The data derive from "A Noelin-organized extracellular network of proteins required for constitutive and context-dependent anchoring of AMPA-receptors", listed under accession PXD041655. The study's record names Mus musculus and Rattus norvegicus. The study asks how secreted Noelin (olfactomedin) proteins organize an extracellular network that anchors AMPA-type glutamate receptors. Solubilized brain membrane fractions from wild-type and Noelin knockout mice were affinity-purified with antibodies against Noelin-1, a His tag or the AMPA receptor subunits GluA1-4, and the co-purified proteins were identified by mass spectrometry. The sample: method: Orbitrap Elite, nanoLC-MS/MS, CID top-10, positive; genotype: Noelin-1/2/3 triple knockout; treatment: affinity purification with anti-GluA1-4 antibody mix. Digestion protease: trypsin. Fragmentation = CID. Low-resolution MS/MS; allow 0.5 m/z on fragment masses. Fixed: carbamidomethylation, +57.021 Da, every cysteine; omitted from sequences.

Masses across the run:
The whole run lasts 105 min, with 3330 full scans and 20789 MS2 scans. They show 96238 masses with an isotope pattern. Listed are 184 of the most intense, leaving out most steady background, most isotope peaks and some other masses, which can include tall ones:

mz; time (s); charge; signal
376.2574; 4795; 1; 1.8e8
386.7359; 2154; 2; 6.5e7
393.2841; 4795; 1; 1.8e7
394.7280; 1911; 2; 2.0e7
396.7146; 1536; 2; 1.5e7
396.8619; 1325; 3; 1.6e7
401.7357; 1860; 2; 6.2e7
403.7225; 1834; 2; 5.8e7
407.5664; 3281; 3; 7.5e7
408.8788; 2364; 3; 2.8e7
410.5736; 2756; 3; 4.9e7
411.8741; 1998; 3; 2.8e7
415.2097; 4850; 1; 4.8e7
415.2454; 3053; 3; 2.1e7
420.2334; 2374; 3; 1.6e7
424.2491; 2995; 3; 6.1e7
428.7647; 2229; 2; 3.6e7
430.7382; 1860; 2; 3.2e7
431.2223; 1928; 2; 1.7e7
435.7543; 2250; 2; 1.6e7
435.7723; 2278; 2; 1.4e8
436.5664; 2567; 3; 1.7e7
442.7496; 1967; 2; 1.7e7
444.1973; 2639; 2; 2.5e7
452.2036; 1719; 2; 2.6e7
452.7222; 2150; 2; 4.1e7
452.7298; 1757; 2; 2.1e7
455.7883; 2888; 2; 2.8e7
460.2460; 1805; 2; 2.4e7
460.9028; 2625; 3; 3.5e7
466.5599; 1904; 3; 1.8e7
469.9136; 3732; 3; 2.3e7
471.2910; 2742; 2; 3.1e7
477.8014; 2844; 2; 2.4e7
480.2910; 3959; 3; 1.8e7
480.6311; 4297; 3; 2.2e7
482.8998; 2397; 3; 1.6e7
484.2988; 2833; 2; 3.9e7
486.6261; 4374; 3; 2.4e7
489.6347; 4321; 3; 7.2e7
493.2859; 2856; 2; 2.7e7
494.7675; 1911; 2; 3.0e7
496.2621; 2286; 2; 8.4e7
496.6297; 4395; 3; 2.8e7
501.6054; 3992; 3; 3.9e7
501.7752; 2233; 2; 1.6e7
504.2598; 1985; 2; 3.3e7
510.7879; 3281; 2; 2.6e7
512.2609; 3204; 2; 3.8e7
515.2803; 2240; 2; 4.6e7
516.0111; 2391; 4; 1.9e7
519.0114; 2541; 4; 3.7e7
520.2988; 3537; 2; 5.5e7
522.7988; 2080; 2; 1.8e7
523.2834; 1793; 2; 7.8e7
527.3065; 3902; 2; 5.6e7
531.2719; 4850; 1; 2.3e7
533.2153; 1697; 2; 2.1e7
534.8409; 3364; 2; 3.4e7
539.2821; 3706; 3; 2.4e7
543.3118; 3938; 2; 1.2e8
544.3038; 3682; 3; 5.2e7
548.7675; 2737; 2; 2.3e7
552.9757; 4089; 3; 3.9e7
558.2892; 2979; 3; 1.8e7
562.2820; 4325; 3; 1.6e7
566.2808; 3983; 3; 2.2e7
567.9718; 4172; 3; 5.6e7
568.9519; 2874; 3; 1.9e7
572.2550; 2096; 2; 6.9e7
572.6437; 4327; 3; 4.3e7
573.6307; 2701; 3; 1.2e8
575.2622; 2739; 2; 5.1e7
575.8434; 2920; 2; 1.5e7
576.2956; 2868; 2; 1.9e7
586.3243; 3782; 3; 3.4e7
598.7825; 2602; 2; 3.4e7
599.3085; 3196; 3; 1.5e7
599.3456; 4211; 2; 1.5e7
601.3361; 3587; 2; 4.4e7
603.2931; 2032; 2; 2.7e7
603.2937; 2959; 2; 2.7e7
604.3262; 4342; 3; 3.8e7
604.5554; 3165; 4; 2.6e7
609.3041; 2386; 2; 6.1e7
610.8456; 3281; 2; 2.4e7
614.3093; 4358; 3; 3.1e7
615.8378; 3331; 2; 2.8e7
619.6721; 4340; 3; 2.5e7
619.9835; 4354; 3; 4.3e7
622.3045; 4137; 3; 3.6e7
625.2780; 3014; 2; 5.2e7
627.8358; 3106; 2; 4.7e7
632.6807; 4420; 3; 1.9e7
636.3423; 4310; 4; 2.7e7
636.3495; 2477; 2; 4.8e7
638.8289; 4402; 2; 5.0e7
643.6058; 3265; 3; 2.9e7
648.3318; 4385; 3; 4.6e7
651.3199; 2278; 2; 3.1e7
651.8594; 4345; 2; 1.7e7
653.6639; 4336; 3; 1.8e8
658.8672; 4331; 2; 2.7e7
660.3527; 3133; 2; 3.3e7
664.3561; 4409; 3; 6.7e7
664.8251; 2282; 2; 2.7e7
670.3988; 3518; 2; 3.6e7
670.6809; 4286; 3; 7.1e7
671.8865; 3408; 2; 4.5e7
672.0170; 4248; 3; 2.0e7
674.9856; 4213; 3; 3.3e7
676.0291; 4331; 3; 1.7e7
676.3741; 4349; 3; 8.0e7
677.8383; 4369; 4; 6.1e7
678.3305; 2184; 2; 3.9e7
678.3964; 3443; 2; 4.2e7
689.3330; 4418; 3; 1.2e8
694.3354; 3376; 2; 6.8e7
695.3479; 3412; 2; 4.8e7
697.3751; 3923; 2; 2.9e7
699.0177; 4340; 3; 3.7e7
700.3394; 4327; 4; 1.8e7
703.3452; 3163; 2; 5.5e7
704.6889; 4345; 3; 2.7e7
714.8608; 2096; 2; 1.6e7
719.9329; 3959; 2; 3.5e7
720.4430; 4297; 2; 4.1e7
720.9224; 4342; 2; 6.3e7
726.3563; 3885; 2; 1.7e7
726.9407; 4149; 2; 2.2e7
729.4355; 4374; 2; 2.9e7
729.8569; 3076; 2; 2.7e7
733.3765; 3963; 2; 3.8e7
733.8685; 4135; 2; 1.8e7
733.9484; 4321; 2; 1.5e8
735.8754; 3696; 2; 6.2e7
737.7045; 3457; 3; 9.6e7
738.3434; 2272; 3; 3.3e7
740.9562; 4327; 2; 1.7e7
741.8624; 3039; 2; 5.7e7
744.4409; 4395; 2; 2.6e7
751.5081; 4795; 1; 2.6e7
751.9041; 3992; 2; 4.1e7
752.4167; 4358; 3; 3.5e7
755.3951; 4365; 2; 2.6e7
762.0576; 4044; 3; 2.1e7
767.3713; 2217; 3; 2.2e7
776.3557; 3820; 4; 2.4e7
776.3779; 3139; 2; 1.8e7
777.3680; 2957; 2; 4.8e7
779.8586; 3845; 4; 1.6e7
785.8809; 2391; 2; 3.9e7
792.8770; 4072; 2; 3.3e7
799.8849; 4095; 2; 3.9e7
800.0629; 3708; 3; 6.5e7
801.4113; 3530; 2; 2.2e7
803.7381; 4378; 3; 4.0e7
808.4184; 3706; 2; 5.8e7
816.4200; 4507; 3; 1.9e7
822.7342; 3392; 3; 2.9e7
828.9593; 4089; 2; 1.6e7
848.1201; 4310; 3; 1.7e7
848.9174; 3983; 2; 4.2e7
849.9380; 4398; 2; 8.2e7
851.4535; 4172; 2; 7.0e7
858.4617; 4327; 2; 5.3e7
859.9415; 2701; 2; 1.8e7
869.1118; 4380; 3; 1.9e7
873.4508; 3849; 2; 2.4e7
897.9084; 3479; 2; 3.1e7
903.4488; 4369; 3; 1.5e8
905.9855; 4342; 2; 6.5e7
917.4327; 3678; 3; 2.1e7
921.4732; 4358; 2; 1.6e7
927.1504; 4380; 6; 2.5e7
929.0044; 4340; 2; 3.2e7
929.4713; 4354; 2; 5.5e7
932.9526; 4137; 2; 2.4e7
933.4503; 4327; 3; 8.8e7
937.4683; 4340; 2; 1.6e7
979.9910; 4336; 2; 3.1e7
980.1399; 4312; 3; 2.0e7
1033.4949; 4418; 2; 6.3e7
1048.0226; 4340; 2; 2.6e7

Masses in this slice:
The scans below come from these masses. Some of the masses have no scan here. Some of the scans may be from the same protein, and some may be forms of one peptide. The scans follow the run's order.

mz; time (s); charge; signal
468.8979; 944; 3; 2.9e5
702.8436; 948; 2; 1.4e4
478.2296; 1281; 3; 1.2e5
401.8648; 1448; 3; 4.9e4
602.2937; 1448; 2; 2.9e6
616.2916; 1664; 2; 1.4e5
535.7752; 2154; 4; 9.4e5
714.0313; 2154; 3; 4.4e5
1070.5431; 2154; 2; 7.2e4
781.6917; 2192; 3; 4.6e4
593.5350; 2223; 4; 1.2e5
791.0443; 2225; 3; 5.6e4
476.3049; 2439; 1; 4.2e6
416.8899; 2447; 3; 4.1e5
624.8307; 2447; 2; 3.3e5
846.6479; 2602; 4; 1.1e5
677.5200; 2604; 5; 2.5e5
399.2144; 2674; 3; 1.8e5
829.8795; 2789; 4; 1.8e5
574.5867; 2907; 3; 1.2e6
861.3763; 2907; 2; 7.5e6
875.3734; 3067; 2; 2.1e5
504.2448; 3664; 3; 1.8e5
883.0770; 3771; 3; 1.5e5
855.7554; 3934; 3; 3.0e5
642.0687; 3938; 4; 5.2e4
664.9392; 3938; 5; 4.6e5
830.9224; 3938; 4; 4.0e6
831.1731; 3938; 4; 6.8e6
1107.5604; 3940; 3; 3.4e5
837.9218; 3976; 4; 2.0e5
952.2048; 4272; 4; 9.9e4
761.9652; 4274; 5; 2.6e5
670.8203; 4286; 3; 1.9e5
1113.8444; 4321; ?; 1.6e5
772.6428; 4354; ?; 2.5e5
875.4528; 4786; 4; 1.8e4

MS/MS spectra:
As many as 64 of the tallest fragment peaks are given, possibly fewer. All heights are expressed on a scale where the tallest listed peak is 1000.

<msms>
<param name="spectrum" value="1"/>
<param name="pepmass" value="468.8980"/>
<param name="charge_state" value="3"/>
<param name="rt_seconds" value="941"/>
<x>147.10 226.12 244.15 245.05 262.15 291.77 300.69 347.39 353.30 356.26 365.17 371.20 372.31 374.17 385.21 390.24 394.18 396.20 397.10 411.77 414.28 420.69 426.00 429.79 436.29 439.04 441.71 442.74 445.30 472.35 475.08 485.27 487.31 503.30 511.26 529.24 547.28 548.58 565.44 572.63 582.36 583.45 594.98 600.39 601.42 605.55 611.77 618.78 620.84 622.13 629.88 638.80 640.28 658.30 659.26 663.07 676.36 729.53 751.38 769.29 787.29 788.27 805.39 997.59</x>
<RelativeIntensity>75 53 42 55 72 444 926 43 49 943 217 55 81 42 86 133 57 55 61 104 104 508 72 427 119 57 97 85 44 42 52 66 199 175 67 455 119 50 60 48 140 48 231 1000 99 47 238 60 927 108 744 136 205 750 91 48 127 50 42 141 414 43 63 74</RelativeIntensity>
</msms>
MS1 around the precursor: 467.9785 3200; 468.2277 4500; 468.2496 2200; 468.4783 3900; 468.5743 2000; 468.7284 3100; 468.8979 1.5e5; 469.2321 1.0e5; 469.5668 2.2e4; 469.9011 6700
Candidate sequences: {"ESSKDEEPLKDK": "99%"}
Peaks accounted for: {"y1": 147.10, "y2": 262.15, "y5 2+": 300.69, "y6-H2O 2+": 356.26, "y6 2+": 365.17, "y3-H2O": 372.31, "y3": 390.24, "b7-H2O 2+": 394.18, "b4-H2O or b11-H2O 3+": 414.28, "y7 2+": 429.79, "y4-H2O": 485.27, "y8 2+": 487.31, "y4": 503.30, "b5-H2O": 529.24, "b5": 547.28, "y5-H2O": 582.36, "y10 2+": 594.98, "y5": 600.39, "y5 isotope": 601.42, "b11-H2O 2+": 620.84, "b11 2+": 629.88, "y11 2+": 638.80, "b6-H2O": 658.30, "b6-H2O isotope": 659.26, "b6": 676.36, "y6": 729.53, "b7-H2O": 787.29, "b7": 805.39}

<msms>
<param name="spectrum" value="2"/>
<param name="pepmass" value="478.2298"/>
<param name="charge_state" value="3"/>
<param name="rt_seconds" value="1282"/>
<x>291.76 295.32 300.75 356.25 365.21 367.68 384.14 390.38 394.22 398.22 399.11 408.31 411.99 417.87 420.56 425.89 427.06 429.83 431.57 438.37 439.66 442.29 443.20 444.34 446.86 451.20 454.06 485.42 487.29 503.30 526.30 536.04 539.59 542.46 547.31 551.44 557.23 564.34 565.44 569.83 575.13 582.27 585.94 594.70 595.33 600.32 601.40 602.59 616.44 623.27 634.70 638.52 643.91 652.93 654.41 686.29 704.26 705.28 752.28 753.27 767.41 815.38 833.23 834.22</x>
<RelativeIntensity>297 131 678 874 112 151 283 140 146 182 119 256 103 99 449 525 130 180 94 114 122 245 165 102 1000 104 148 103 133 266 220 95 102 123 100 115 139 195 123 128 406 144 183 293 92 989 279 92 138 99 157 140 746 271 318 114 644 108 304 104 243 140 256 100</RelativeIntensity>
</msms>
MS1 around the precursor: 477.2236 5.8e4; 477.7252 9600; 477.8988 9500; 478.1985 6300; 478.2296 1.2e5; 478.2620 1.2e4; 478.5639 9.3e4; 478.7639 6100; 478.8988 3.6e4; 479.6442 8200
Against scan 1, this peptide measures about 28.00 Da heavier. The peaks in common include that scan's y4, y5, y5 2+, y6 2+, y8 2+, y10 2+ and y11 2+. Shifted by that mass, divided by the ion's charge: scan 1's b5 to 575.13, b6 to 704.26, b7 to 833.23, b11 2+ to 643.91.
Candidate sequences: {"(fo)-ESSKDEEPLKDK": "85%"}
Peaks accounted for: {"y5 2+": 300.75, "y6 2+": 365.21, "y11 3+": 425.89, "y7 2+ or b11 3+": 429.83, "y8 2+": 487.29, "y4": 503.30, "y9 2+": 551.44, "b5": 575.13, "y5-H2O": 582.27, "y10 2+": 594.70, "y5": 600.32, "y5 isotope": 601.40, "y11 2+": 638.52, "b11 2+": 643.91, "b6": 704.26, "b6 isotope": 705.28, "b7": 833.23, "b7 isotope": 834.22}

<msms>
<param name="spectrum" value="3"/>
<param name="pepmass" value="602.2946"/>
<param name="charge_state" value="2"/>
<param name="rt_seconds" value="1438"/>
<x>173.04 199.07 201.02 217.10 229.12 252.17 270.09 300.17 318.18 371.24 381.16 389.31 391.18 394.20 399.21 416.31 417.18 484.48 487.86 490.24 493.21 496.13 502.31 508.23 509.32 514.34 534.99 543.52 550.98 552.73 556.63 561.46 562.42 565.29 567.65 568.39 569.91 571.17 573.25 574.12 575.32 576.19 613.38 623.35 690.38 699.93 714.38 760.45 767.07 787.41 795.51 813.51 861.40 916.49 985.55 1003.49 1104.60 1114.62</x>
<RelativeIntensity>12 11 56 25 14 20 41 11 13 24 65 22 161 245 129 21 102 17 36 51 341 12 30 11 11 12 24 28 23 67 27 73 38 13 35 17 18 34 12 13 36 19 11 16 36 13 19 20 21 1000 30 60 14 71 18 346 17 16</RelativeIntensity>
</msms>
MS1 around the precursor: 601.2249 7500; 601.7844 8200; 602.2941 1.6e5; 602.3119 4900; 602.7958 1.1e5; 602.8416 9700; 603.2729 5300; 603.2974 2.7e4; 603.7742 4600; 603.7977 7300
Candidate sequences: {"VTSEPEAVSER": "99%"}
Peaks accounted for: {"b2": 201.02, "b3-H2O": 270.09, "a4": 389.31, "y3": 391.18, "y7 2+": 394.20, "b4-H2O": 399.21, "b4": 417.18, "y4": 490.24, "y9-H2O 2+": 493.21, "y9 2+": 502.31, "y10 2+": 552.73, "y5": 561.46, "y6": 690.38, "b7": 714.38, "y7": 787.41, "b8-H2O": 795.51, "b8": 813.51, "y8": 916.49, "y9": 1003.49}

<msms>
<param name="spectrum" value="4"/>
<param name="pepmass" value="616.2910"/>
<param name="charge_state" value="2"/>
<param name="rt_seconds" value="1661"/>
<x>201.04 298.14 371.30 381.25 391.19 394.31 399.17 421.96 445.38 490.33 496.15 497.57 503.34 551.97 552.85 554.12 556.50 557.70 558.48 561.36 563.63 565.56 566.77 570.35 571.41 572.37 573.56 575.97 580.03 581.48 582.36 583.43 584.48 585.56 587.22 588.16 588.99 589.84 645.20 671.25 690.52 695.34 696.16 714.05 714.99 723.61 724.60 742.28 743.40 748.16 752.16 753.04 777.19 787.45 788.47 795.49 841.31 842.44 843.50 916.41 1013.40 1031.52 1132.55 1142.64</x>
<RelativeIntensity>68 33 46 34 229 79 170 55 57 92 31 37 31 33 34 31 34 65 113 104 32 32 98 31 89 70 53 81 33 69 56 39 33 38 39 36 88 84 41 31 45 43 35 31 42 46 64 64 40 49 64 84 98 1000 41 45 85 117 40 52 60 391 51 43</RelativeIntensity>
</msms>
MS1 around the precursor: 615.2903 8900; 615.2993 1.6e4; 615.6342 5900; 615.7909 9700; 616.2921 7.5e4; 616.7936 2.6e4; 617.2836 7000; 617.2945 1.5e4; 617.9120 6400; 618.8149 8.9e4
Compared with scan 3, the neutral mass is about 27.99 Da heavier. Recurring here: scan 3's y3, y4, y5, y7, y7 2+ and y8. Moved by the same mass, divided by the ion's charge: scan 3's b7 to 742.28, b8 to 841.31, y9 to 1031.52, y10 2+ to 566.77.
Candidate sequences: {"VTS(fo)EPEAVSER": "90%"}
Peaks accounted for: {"b3-H2O": 298.14, "y3": 391.19, "y7 2+": 394.31, "y4": 490.33, "y5": 561.36, "y10 2+": 566.77, "b6": 671.25, "b7": 742.28, "b7 isotope": 743.40, "y7": 787.45, "y7 isotope": 788.47, "b8": 841.31, "y8": 916.41, "y9-H2O": 1013.40, "y9": 1031.52, "y10": 1132.55}

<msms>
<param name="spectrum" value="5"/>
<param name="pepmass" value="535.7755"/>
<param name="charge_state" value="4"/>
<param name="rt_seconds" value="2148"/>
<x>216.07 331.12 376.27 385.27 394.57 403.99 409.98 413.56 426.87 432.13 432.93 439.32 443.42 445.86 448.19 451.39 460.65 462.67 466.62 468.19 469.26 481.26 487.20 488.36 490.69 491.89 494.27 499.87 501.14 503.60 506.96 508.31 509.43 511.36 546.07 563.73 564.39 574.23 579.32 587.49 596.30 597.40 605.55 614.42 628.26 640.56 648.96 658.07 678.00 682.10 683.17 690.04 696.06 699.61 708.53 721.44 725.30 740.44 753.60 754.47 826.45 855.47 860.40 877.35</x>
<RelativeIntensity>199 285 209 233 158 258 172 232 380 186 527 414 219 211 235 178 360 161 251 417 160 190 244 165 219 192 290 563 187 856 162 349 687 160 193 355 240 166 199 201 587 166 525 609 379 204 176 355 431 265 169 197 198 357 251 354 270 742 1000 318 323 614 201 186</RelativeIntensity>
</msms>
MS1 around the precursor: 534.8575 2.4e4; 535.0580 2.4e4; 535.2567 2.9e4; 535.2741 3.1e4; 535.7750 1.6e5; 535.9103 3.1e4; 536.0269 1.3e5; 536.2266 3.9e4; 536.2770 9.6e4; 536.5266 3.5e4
Candidate sequences: {"LRDDKTGVIQTSTEQSFSK": "99%"}
Peaks accounted for: {"y2-H2O": 216.07, "b3": 385.27, "b8 2+": 443.42, "y4": 468.19, "y4 isotope": 469.26, "b9 2+": 499.87, "b10 2+": 563.73, "y5": 596.30, "y5 isotope": 597.40, "b11 2+": 614.42, "b5 or y11 2+": 628.26, "b12-H2O 2+": 648.96, "b12 2+": 658.07, "y12 2+": 678.00, "b13 2+": 708.53, "y6": 725.30, "y7": 826.45}

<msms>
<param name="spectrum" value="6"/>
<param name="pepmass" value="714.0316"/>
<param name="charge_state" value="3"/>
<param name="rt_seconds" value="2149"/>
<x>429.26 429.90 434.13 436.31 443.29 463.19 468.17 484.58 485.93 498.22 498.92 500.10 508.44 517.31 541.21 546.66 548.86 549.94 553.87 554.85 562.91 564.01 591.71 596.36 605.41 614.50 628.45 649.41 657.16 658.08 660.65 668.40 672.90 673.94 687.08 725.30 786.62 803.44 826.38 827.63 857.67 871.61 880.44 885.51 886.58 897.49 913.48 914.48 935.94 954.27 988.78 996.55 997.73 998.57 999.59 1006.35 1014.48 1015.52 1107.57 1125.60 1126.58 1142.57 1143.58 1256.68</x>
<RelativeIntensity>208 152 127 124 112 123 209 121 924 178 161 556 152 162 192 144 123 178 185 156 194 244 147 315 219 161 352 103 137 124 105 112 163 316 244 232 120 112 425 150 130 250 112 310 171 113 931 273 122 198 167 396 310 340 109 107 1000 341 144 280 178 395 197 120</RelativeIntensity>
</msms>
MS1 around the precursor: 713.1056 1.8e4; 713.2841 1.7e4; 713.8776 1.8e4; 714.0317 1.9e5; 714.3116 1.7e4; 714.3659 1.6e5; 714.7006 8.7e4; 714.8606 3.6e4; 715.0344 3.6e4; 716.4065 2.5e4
The same neutral mass as scan 5, in a different charge state and at about the same time. The peaks in common include scan 5's b8 2+, b9 2+, b10 2+, b11 2+, y4, y5, y6 and y7.
Candidate sequences: {"LRDDKTGVIQTSTEQSFSK": "99%"}
Peaks accounted for: {"b8 2+": 443.29, "y4": 468.17, "b9 2+": 500.10, "b10 2+": 564.01, "y5": 596.36, "b11-H2O 2+": 605.41, "b11 2+": 614.50, "y11 2+ or b5": 628.45, "y6": 725.30, "y7": 826.38, "b16-H2O 2+": 871.61, "b16 2+": 880.44, "b8": 885.51, "b8 isotope": 886.58, "y8": 913.48, "y8 isotope": 914.48, "y17 2+": 935.94, "b17 2+": 954.27, "b9": 998.57, "b9 isotope": 999.59, "y9": 1014.48, "y9 isotope": 1015.52, "y10": 1142.57, "y10 isotope": 1143.58}

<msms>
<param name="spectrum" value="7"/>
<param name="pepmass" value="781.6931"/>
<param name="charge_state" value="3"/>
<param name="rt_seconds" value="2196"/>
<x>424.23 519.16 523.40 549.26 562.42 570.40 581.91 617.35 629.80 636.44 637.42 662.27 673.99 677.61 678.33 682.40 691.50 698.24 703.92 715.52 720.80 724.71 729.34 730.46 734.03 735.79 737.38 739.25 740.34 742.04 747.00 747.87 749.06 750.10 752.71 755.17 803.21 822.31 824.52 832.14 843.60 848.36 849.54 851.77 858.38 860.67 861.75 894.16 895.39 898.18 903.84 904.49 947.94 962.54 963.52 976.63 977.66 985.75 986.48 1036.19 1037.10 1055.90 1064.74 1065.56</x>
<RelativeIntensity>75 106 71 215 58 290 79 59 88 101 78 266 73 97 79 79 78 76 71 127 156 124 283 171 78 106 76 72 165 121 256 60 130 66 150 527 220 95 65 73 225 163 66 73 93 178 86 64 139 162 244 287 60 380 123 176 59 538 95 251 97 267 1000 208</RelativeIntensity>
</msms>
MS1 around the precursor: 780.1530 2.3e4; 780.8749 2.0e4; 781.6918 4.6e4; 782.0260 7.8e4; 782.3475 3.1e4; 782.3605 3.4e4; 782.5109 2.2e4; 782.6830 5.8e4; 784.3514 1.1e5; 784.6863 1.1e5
Candidate sequences: {"SQGTYSDTKENGINGELTSADR": "99%"}
Peaks accounted for: {"b5-H2O": 519.16, "y5": 549.26, "y6": 662.27, "b13 2+": 691.50, "b7": 739.25, "y14 2+ or y21 3+": 752.71, "y15 2+": 803.21, "b8-H2O": 822.31, "y8": 848.36, "y8 isotope": 849.54, "y16 2+": 860.67, "b17 2+": 898.18, "y17 2+": 903.84, "y9": 962.54, "y9 isotope": 963.52, "y18 2+": 985.75, "y19 2+": 1036.19, "y20 2+": 1064.74}

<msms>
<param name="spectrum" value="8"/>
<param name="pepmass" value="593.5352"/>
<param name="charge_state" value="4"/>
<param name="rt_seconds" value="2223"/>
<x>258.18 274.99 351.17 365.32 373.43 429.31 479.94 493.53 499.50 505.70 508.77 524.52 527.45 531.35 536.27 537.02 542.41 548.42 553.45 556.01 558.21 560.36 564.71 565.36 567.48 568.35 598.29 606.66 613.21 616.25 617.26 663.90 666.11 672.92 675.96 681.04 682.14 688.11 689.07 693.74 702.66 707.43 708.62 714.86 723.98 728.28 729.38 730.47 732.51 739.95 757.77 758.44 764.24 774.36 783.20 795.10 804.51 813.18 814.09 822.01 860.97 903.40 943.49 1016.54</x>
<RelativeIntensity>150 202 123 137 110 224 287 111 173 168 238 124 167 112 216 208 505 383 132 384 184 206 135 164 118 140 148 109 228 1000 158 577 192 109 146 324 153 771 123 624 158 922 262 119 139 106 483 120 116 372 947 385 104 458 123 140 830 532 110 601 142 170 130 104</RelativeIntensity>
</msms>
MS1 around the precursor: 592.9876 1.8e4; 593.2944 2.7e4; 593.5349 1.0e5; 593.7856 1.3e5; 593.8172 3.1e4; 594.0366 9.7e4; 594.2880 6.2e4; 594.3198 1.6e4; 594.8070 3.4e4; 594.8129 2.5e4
Candidate sequences: {"DDKTGVIQTSTEQSFSKEDQK": "99%"}
Peaks accounted for: {"y2-NH3": 258.18, "y2": 274.99, "b7 2+": 365.32, "b8 2+": 429.31, "b9 2+": 479.94, "y14 3+": 548.42, "b6-H2O": 598.29, "y10 2+ or y16-H2O 3+": 613.21, "b6": 616.25, "b6 isotope": 617.26, "y11 2+": 663.90, "b13 2+": 702.66, "y12 2+": 707.43, "b7": 729.38, "b7 isotope": 730.47, "y13 2+": 757.77, "y14 2+": 822.01}

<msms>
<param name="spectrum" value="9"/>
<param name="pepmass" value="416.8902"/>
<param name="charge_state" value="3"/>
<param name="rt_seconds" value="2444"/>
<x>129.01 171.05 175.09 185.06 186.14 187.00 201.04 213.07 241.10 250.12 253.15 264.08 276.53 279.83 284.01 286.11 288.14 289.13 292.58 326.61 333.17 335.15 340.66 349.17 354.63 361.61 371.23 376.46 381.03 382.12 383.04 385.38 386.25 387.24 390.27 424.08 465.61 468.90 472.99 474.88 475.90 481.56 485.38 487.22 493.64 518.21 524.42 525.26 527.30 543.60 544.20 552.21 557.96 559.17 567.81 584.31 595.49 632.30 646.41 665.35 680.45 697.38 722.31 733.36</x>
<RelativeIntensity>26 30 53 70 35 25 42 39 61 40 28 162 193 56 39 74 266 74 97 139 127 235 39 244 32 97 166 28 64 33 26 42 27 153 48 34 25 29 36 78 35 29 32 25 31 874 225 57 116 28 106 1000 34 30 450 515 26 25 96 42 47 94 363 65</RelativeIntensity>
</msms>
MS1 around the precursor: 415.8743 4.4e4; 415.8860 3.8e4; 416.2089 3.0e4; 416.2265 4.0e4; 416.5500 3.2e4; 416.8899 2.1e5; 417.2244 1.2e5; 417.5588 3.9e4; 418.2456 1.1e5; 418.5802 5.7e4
Candidate sequences: {"REIQGLFEEK": "99%"}
Peaks accounted for: {"b4 2+": 264.08, "y4 2+": 276.53, "b2": 286.11, "b5 2+": 292.58, "y5 2+": 333.17, "b6 2+": 349.17, "y6 2+": 361.61, "a3": 371.23, "y3-H2O": 387.24, "b8 2+": 487.22, "b4": 527.30, "y4": 552.21, "b5": 584.31, "y5": 665.35, "b6": 697.38, "y6": 722.31}

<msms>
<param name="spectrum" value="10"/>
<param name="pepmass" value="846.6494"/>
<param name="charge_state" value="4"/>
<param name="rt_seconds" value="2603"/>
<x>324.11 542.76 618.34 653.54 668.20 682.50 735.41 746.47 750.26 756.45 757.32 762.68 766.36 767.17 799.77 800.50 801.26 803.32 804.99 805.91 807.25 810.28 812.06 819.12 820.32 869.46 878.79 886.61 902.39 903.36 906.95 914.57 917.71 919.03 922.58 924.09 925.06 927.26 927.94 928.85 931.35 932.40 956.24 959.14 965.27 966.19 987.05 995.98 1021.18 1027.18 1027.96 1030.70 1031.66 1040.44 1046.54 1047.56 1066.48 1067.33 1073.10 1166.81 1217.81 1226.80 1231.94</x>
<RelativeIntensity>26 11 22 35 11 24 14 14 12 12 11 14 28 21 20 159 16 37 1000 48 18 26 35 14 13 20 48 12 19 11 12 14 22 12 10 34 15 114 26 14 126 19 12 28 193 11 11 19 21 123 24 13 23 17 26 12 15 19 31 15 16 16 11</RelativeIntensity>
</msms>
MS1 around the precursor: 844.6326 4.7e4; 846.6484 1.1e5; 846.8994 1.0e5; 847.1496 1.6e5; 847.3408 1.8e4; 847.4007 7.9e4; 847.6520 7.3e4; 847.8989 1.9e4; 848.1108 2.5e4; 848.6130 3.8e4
Candidate sequences: {"APHWTSASLTEAAAHPHSPEMKDQGGAGEGLSR": "99%"}
Peaks accounted for: {"y9": 803.32, "b18 2+ or y18 2+": 927.26, "y10": 931.35, "y10 isotope": 932.40, "y29 3+": 965.27, "y30 3+": 1027.18, "y11": 1046.54, "y11 isotope": 1047.56}

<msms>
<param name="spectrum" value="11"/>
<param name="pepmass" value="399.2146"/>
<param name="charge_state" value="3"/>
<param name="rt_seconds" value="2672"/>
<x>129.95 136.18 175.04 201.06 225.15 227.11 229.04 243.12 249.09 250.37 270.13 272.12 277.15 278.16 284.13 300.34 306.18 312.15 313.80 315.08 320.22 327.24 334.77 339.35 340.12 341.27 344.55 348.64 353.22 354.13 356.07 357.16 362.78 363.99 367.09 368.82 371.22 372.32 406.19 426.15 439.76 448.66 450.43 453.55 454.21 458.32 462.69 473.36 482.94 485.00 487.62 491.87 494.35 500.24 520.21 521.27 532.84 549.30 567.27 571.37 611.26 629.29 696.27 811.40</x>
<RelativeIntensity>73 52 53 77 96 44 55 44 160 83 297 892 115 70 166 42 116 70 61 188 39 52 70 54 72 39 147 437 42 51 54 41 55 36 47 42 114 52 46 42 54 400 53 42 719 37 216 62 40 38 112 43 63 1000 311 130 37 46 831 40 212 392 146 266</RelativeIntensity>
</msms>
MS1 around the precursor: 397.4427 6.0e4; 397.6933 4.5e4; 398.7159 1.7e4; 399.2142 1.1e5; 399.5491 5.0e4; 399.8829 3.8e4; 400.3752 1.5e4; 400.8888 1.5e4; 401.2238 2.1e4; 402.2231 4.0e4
Candidate sequences: {"EKD(-h2o)VLEDIPR": "60%", "E(-h2o)KDVLEDIPR": "20%"}
Peaks accounted for under the best match: {"y1": 175.04, "y2": 272.12, "b5 2+": 284.13, "y5-H2O 2+": 306.18, "y5 2+": 315.08, "b6 2+": 348.64, "b7 2+": 406.19, "b4": 454.21, "b8 2+": 462.69, "y4": 500.24, "b5-H2O": 549.30, "b5": 567.27, "y5-H2O": 611.26, "y5": 629.29, "b6": 696.27, "b7": 811.40}

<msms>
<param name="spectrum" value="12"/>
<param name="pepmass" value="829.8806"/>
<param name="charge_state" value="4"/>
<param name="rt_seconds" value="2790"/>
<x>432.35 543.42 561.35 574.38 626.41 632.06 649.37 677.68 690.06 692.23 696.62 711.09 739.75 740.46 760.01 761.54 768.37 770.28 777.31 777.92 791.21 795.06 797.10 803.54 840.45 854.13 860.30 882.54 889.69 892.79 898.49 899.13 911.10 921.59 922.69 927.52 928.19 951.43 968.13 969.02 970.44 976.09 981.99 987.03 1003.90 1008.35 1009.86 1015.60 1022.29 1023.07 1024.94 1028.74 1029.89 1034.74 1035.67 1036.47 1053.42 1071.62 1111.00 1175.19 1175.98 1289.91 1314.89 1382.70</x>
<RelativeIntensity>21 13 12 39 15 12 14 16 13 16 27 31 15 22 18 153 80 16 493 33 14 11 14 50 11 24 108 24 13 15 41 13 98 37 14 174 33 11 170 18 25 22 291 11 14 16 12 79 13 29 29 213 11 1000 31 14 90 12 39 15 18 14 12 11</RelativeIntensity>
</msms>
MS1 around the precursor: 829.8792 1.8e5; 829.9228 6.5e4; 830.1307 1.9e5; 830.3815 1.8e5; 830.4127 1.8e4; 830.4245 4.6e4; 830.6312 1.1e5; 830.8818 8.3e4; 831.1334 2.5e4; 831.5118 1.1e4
Candidate sequences: {"SQGTYSDTKENGIN(deam)GELTSADRETAEEVSAR": "55%", "SQGTYSDTKEN(deam)GINGELTSADRETAEEVSAR": "25%"}
Peaks accounted for under the best match: {"y4": 432.35, "y10 2+": 574.38, "y7 or y14 2+": 761.54, "b15-H2O 2+": 768.37, "b15 2+": 777.31, "y24 3+": 860.30, "y16 2+": 882.54, "y17 2+": 911.10, "y26 3+": 927.52, "b9 or y18 2+": 968.13, "y27 3+": 981.99, "y28 3+": 1015.60, "y19 2+": 1024.94, "y29 3+": 1034.74, "y20 2+": 1053.42, "y21 2+": 1111.00}

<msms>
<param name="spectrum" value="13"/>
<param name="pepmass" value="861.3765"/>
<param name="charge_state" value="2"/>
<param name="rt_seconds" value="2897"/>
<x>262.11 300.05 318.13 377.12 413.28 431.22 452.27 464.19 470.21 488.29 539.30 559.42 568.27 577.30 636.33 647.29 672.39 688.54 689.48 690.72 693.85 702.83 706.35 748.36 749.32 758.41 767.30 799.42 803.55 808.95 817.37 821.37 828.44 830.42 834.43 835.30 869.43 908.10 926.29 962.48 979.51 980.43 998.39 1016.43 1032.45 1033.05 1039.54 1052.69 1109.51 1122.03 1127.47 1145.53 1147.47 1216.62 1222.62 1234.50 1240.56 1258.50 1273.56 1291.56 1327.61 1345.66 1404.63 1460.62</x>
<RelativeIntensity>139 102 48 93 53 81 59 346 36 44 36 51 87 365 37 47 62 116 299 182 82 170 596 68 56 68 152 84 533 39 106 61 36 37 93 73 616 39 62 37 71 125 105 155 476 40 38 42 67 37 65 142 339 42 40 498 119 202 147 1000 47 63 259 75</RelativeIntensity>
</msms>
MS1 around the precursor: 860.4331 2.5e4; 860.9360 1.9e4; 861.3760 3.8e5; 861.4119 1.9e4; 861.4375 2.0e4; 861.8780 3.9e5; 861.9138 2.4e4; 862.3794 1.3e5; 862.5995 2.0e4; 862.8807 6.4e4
Candidate sequences: {"STELGSDYYELSDSR": "99%"}
Peaks accounted for: {"y2": 262.11, "b3-H2O": 300.05, "b3": 318.13, "y3": 377.12, "b4-H2O": 413.28, "b4": 431.22, "y4": 464.19, "b5-H2O": 470.21, "b5": 488.29, "y5-H2O": 559.42, "y5": 577.30, "b7-H2O": 672.39, "y12-H2O 2+": 693.85, "y12 2+": 702.83, "y6": 706.35, "y13-H2O 2+": 758.41, "y13 2+": 767.30, "y14-H2O 2+": 808.95, "y7": 869.43, "b9-H2O": 998.39, "b9": 1016.43, "y8": 1032.45, "b10-H2O": 1127.47, "b10": 1145.53, "y9": 1147.47, "y10-H2O": 1216.62, "y10": 1234.50, "b11-H2O": 1240.56, "b11": 1258.50, "y11-H2O": 1273.56, "y11": 1291.56, "b12-H2O": 1327.61, "b12": 1345.66, "y12": 1404.63, "b13": 1460.62}

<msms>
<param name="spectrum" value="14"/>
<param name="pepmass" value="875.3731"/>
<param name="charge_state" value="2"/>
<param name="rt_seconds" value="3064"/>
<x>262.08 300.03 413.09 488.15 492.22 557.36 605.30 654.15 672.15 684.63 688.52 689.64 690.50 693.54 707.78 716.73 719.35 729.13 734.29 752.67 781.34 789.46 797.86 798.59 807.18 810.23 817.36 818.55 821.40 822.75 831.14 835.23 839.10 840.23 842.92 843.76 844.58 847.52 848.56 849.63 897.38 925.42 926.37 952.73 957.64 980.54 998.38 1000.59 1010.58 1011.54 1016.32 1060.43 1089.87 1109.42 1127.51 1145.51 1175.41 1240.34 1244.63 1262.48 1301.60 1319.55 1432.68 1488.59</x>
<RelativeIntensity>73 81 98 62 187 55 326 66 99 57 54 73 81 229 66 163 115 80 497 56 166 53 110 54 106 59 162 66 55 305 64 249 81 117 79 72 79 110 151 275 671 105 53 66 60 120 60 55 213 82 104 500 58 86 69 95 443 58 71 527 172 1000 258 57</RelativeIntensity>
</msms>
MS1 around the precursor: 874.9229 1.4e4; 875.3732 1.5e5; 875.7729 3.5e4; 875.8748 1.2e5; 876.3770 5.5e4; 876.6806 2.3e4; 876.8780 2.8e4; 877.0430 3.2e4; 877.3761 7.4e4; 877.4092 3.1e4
Compared with scan 13, this peptide measures about 27.99 Da heavier. Shared peaks include scan 13's b5, b9, b10 and y2. Moved by the same mass: that scan's b13 to 1488.59, y4 to 492.22, y5 to 605.30, y6 to 734.29, y7 to 897.38.
Candidate sequences: {"STELGSDYYELS(fo)DSR": "85%"}
Peaks accounted for: {"y2": 262.08, "b3-H2O": 300.03, "b4-H2O": 413.09, "b5": 488.15, "y4": 492.22, "b6-H2O": 557.36, "y5": 605.30, "y12-H2O 2+": 707.78, "y12 2+": 716.73, "y6": 734.29, "y13 2+": 781.34, "y7": 897.38, "b9-H2O": 998.38, "b9": 1016.32, "y8": 1060.43, "b10-H2O": 1127.51, "b10": 1145.51, "y9": 1175.41, "y10-H2O": 1244.63, "y10": 1262.48, "y11-H2O": 1301.60, "y11": 1319.55, "y12": 1432.68, "b13": 1488.59}

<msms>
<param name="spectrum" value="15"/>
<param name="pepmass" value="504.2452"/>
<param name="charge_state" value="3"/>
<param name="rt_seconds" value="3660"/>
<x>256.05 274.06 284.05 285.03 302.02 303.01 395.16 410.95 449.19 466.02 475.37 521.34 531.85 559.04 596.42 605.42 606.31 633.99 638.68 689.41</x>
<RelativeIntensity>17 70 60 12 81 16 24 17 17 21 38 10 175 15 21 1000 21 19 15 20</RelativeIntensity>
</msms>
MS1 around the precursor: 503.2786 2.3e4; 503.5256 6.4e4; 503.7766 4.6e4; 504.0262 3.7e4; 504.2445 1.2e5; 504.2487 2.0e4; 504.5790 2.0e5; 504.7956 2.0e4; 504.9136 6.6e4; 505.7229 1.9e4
Candidate sequences: {"DWFIEMPTESKK": "90%"}
Peaks accounted for: {"a2": 274.06, "b2-H2O": 284.05, "b2": 302.02, "y8 2+": 475.37, "y9 2+": 531.85, "y10-H2O 2+": 596.42, "y10 2+": 605.42, "y6": 689.41}

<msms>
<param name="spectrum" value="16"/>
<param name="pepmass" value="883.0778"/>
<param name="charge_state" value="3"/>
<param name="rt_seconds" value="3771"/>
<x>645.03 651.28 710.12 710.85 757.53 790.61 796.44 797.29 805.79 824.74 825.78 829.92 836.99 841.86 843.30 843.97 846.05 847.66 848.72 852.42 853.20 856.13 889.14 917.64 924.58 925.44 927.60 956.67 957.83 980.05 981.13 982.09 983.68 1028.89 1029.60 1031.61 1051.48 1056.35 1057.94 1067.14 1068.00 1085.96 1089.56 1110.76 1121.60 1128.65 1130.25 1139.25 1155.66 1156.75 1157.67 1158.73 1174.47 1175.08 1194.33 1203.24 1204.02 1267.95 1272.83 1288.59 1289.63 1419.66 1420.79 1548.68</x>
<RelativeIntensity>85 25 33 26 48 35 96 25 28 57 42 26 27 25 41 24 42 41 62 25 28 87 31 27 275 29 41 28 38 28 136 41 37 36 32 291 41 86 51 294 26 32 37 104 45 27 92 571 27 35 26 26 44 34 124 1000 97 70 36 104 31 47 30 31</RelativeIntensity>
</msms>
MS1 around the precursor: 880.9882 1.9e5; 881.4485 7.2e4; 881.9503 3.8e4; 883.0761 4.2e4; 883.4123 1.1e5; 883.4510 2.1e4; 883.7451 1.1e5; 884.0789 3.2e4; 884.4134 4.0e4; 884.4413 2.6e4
Candidate sequences: {"LEGAGSATIAEVEMPFYEDKSGMSK": "99%"}
Peaks accounted for: {"y11 2+": 645.03, "y23-H2O 3+": 796.44, "y15 2+": 889.14, "y16 2+": 924.58, "y17 2+": 981.13, "y18 2+": 1031.61, "y19 2+": 1067.14, "y20 2+": 1110.76, "y21-H2O 2+": 1130.25, "y21 2+": 1139.25, "y23-H2O 2+": 1194.33, "y23 2+": 1203.24, "y11": 1288.59, "y11 isotope": 1289.63, "y12": 1419.66, "y12 isotope": 1420.79, "y13": 1548.68}

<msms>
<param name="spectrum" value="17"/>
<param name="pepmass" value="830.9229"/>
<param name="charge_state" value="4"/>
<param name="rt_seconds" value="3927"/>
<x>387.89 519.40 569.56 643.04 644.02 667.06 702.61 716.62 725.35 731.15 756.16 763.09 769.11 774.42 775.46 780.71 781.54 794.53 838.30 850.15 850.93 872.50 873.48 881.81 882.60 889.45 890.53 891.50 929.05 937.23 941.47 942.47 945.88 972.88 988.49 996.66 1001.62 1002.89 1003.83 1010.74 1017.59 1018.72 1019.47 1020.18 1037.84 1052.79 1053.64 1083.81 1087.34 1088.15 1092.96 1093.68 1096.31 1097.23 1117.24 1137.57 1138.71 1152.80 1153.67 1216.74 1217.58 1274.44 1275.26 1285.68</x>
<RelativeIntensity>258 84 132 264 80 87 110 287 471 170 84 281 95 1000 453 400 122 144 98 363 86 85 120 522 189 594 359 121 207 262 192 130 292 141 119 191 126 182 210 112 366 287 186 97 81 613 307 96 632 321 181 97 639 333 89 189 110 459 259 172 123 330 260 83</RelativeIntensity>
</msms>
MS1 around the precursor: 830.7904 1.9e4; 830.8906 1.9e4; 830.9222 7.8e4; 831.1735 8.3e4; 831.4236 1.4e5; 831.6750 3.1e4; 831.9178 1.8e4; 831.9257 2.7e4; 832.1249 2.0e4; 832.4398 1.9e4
Candidate sequences: {"VSEGPRPFAPVFFQSDDKVSLQDPSALATSK": "99%"}
Peaks accounted for: {"y8 2+": 387.89, "y5": 519.40, "b11 2+": 569.56, "b12 2+": 643.04, "b13 2+": 716.62, "y8": 774.42, "y8 isotope": 775.46, "y15 2+ or b14 2+": 780.71, "y16 2+": 838.30, "b23 3+": 850.15, "y17 2+ or b16 2+": 881.81, "y9": 889.45, "y9 isotope": 890.53, "b9": 941.47, "b9 isotope": 942.47, "b18 2+ or y28 3+": 1002.89, "y10": 1017.59, "y10 isotope": 1018.72, "y19 2+": 1019.47, "b19 2+": 1052.79, "y20 2+": 1092.96, "b20 2+": 1096.31, "b11": 1137.57, "b11 isotope": 1138.71, "b21 2+": 1152.80, "b22 2+": 1216.74, "b23 2+": 1274.44}

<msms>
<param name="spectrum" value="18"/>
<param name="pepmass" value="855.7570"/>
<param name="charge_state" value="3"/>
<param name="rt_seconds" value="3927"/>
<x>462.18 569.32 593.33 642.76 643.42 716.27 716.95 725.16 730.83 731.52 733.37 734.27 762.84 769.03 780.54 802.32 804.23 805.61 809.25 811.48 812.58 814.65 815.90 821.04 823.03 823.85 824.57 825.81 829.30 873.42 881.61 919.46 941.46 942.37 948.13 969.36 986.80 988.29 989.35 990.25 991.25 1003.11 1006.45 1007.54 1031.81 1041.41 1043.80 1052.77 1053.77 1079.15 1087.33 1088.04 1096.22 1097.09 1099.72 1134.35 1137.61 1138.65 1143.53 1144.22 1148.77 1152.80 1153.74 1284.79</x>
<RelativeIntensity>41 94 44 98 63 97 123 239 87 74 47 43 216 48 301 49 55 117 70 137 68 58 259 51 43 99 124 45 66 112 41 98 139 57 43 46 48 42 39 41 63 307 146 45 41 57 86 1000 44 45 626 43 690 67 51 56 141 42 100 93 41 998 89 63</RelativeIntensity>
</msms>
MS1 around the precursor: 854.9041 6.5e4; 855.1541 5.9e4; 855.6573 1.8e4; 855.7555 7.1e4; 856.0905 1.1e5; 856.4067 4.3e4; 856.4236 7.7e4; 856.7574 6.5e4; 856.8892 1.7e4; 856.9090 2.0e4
Against scan 17, the neutral mass is about 755.41 Da lighter. The peaks in common include scan 17's b9, b11, b11 2+, b12 2+, b13 2+, b19 2+, b20 2+ and b21 2+.
Candidate sequences: {"VSEGPRPFAPVFFQSDDKVSLQD": "99%"}
Peaks accounted for: {"y4": 462.18, "b11 2+": 569.32, "b12 2+": 642.76, "b13 2+": 716.27, "b14 2+": 780.54, "b22 3+": 811.48, "b15 2+": 823.85, "b16 2+": 881.61, "y8": 919.46, "b9": 941.46, "b9 isotope": 942.37, "b18 2+": 1003.11, "y9": 1006.45, "y9 isotope": 1007.54, "b19-H2O 2+": 1043.80, "b19 2+": 1052.77, "b20-H2O 2+": 1087.33, "b20 2+": 1096.22, "b11": 1137.61, "b11 isotope": 1138.65, "b21-H2O 2+": 1143.53, "b21 2+": 1152.80, "b12": 1284.79}

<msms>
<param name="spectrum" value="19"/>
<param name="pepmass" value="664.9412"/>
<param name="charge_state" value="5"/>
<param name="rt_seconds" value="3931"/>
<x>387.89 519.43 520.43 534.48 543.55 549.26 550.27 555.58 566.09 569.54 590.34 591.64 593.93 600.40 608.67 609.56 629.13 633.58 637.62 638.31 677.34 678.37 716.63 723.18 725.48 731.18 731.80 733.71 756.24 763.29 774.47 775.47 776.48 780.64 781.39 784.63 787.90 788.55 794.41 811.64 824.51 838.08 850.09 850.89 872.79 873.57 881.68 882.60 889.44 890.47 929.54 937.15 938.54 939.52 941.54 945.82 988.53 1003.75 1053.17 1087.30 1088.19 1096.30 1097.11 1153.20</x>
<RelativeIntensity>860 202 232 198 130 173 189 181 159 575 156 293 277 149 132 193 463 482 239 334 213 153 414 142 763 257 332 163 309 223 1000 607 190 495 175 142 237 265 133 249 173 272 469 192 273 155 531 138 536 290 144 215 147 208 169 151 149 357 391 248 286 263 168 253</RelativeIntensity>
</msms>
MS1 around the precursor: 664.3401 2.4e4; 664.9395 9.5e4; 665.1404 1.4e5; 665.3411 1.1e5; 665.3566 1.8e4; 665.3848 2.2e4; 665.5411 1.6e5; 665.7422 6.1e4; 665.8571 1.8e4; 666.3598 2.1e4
The same neutral mass as scan 17, at another charge and at about the same time. Recurring here: that scan's b13 2+, b20 2+, b23 3+, y5, y8, y8 2+, y9 and y16 2+.
Candidate sequences: {"VSEGPRPFAPVFFQSDDKVSLQDPSALATSK": "99%"}
Peaks accounted for: {"y8 2+": 387.89, "y5": 519.43, "b11 2+": 569.54, "y6": 590.34, "y12 2+": 609.56, "y7": 677.34, "b13 2+": 716.63, "y8": 774.47, "y8 isotope": 775.47, "y15 2+ or b14 2+": 780.64, "y16 2+": 838.08, "b23 3+": 850.09, "y17 2+ or b16 2+": 881.68, "y9": 889.44, "y9 isotope": 890.47, "b9": 941.54, "b20 2+": 1096.30}

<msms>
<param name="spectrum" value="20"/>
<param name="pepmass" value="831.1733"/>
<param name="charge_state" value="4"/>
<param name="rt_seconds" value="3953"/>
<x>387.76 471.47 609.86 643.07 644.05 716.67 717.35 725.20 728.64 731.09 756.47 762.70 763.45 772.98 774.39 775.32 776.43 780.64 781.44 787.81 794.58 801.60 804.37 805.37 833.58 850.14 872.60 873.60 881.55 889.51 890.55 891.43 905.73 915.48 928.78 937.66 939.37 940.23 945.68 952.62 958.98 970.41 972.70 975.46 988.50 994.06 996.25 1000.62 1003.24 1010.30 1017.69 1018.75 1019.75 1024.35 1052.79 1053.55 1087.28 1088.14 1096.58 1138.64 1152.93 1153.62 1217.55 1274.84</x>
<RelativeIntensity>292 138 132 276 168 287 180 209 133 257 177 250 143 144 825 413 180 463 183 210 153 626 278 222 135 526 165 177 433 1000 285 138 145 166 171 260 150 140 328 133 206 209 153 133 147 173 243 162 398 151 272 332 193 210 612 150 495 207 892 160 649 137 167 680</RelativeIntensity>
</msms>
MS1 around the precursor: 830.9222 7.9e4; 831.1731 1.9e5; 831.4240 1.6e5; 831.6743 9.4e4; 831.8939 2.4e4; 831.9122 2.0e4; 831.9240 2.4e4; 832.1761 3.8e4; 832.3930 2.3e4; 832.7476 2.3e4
Candidate sequences: {"VSEGPRPFAPVFFQSDDKVSLQDPSALATSK selected as M+1": "75%", "VSEGPRPFAPVFFQ(deam)SDDKVSLQDPSALATSK": "10%"}
Peaks accounted for under the best match: {"y8 2+": 387.76, "b9 2+": 471.47, "b12 2+": 643.07, "b13 2+": 716.67, "y8": 774.39, "y8 isotope": 775.32, "y15 2+ or b14 2+": 780.64, "b23 3+": 850.14, "y17 2+ or b16 2+": 881.55, "y9": 889.51, "y9 isotope": 890.55, "b17 2+": 939.37, "y18 2+": 945.68, "y10-NH3": 1000.62, "b18 2+": 1003.24, "y10": 1017.69, "y19 2+": 1018.75, "b19 2+": 1052.79, "b20-H2O 2+": 1087.28, "b21 2+": 1152.93, "y12": 1217.55}

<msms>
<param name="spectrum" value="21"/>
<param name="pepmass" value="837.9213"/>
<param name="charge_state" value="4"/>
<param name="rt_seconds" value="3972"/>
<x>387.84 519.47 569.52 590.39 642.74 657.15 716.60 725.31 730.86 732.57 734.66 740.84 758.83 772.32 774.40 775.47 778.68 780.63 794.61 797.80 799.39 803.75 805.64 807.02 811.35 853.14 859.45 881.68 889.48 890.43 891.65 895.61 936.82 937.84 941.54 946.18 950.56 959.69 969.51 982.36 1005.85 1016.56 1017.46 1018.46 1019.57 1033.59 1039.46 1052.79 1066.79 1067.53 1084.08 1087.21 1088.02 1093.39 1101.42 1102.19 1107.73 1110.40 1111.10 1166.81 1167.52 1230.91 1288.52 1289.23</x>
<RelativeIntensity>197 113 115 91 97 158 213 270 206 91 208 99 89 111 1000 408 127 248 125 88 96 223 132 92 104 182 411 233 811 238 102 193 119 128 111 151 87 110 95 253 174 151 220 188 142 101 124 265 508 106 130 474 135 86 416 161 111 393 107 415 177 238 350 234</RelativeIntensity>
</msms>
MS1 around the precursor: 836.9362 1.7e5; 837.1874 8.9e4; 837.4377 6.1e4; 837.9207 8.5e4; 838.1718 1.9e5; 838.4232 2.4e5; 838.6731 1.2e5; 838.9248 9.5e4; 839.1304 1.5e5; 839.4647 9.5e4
Candidate sequences: no peptide assigned

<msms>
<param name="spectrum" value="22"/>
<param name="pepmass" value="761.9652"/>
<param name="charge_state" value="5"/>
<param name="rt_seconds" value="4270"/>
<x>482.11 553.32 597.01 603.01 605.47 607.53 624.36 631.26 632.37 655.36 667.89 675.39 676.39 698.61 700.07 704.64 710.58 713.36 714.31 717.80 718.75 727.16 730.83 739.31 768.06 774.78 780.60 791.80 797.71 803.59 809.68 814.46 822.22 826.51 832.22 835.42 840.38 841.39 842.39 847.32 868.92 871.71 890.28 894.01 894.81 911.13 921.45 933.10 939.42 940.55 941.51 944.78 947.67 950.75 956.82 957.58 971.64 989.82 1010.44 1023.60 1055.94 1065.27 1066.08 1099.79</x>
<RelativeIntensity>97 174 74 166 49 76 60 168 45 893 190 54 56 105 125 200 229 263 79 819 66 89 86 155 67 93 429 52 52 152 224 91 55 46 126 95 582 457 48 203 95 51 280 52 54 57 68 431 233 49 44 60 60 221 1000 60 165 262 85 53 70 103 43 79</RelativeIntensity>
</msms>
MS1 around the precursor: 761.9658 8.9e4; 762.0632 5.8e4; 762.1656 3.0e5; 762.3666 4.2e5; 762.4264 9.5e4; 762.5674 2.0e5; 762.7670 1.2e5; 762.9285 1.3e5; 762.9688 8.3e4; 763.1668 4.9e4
Candidate sequences: {"EDQKGQEHTIDELKQDSFPISLEQAVTDAAM(ox)TSK": "90%"}
Peaks accounted for: {"y4": 482.11, "y5": 553.32, "y6": 624.36, "b18 3+": 710.58, "y7": 739.31, "b20 3+": 780.60, "b21 3+": 809.68, "y8": 840.38, "b22 3+": 847.32, "b23 3+ or b15 2+": 890.28, "y9-H2O": 921.45, "b24 3+": 933.10, "y9": 939.42, "y9 isotope": 940.55, "y18 2+ or b25 3+": 956.82, "b26 3+": 989.82, "y10": 1010.44, "b18 2+": 1065.27}

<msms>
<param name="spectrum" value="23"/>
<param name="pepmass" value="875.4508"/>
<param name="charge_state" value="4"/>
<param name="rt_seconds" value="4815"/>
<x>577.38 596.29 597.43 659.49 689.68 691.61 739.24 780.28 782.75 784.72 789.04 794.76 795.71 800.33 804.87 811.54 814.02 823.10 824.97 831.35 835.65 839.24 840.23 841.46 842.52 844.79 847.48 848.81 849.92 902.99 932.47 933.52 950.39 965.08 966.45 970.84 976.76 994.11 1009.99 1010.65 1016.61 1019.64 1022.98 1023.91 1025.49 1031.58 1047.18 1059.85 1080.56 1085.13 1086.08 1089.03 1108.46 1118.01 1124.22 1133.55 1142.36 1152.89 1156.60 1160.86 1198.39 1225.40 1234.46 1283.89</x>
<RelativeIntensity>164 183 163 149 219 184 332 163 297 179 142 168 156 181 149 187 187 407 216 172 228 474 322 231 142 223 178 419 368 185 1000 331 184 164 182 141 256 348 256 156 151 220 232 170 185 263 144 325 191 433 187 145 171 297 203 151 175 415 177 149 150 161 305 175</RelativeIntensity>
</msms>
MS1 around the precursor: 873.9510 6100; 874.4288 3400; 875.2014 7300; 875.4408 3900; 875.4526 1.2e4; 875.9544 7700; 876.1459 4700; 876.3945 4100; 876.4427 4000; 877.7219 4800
Candidate sequences: none found

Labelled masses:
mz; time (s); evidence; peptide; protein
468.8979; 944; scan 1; ESSKDEEPLKDK; Map2
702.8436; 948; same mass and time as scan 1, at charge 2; ESSKDEEPLKDK; Map2
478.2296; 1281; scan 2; (fo)-ESSKDEEPLKDK; Map2
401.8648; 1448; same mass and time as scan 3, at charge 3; VTSEPEAVSER; Map2
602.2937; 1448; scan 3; VTSEPEAVSER; Map2
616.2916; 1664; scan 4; VTS(fo)EPEAVSER; Map2
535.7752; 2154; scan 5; LRDDKTGVIQTSTEQSFSK; Map2
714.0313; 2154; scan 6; LRDDKTGVIQTSTEQSFSK; Map2
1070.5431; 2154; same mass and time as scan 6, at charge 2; LRDDKTGVIQTSTEQSFSK; Map2
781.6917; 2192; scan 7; SQGTYSDTKENGINGELTSADR; Map2
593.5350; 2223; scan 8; DDKTGVIQTSTEQSFSKEDQK; Map2
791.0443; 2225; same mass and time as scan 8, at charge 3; DDKTGVIQTSTEQSFSKEDQK; Map2
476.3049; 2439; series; probably an ethoxylated polymer, one of a series 44.026 Da apart in neutral mass; -
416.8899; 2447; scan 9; REIQGLFEEK; Map2
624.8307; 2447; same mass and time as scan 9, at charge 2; REIQGLFEEK; Map2
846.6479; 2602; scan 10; APHWTSASLTEAAAHPHSPEMKDQGGAGEGLSR; Map2
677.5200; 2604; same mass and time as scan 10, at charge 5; APHWTSASLTEAAAHPHSPEMKDQGGAGEGLSR; Map2
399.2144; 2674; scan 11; EKD(-h2o)VLEDIPR (uncertain); Map2, if the peptide is right
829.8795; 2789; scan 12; SQGTYSDTKENGIN(deam)GELTSADRETAEEVSAR (uncertain); Map2, if the peptide is right
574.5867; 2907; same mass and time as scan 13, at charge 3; STELGSDYYELSDSR; Map2
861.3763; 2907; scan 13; STELGSDYYELSDSR; Map2
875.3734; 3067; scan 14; STELGSDYYELS(fo)DSR; Map2
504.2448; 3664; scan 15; DWFIEMPTESKK; Map2
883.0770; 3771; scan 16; LEGAGSATIAEVEMPFYEDKSGMSK; Map2
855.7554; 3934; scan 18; VSEGPRPFAPVFFQSDDKVSLQD; Map2
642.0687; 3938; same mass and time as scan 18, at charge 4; VSEGPRPFAPVFFQSDDKVSLQD; Map2
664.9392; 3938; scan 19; VSEGPRPFAPVFFQSDDKVSLQDPSALATSK; Map2
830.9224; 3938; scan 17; VSEGPRPFAPVFFQSDDKVSLQDPSALATSK; Map2
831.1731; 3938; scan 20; VSEGPRPFAPVFFQSDDKVSLQDPSALATSK selected as M+1 (uncertain); Map2, if the peptide is right
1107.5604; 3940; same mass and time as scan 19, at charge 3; VSEGPRPFAPVFFQSDDKVSLQDPSALATSK; Map2
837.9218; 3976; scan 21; no label; -
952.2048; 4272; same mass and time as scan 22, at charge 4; EDQKGQEHTIDELKQDSFPISLEQAVTDAAM(ox)TSK; Map2
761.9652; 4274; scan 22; EDQKGQEHTIDELKQDSFPISLEQAVTDAAM(ox)TSK; Map2
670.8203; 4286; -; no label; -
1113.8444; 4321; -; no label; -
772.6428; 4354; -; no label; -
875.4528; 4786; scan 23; no label; -

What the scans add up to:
- Scans 1, 2, 3, 4, 5, 6, 7, 8, 9, 10, 13, 14, 15, 16, 17, 18, 19 and 22: 13 peptides of Microtubule-associated protein 2 (Map2, P20357). These scans cover residues 11-43, 63-84, 262-273, 332-374, 461-513, 518-538, 545-569 and 583-597 of its 1828 residues. Scans 11, 12 and 20 may belong here too.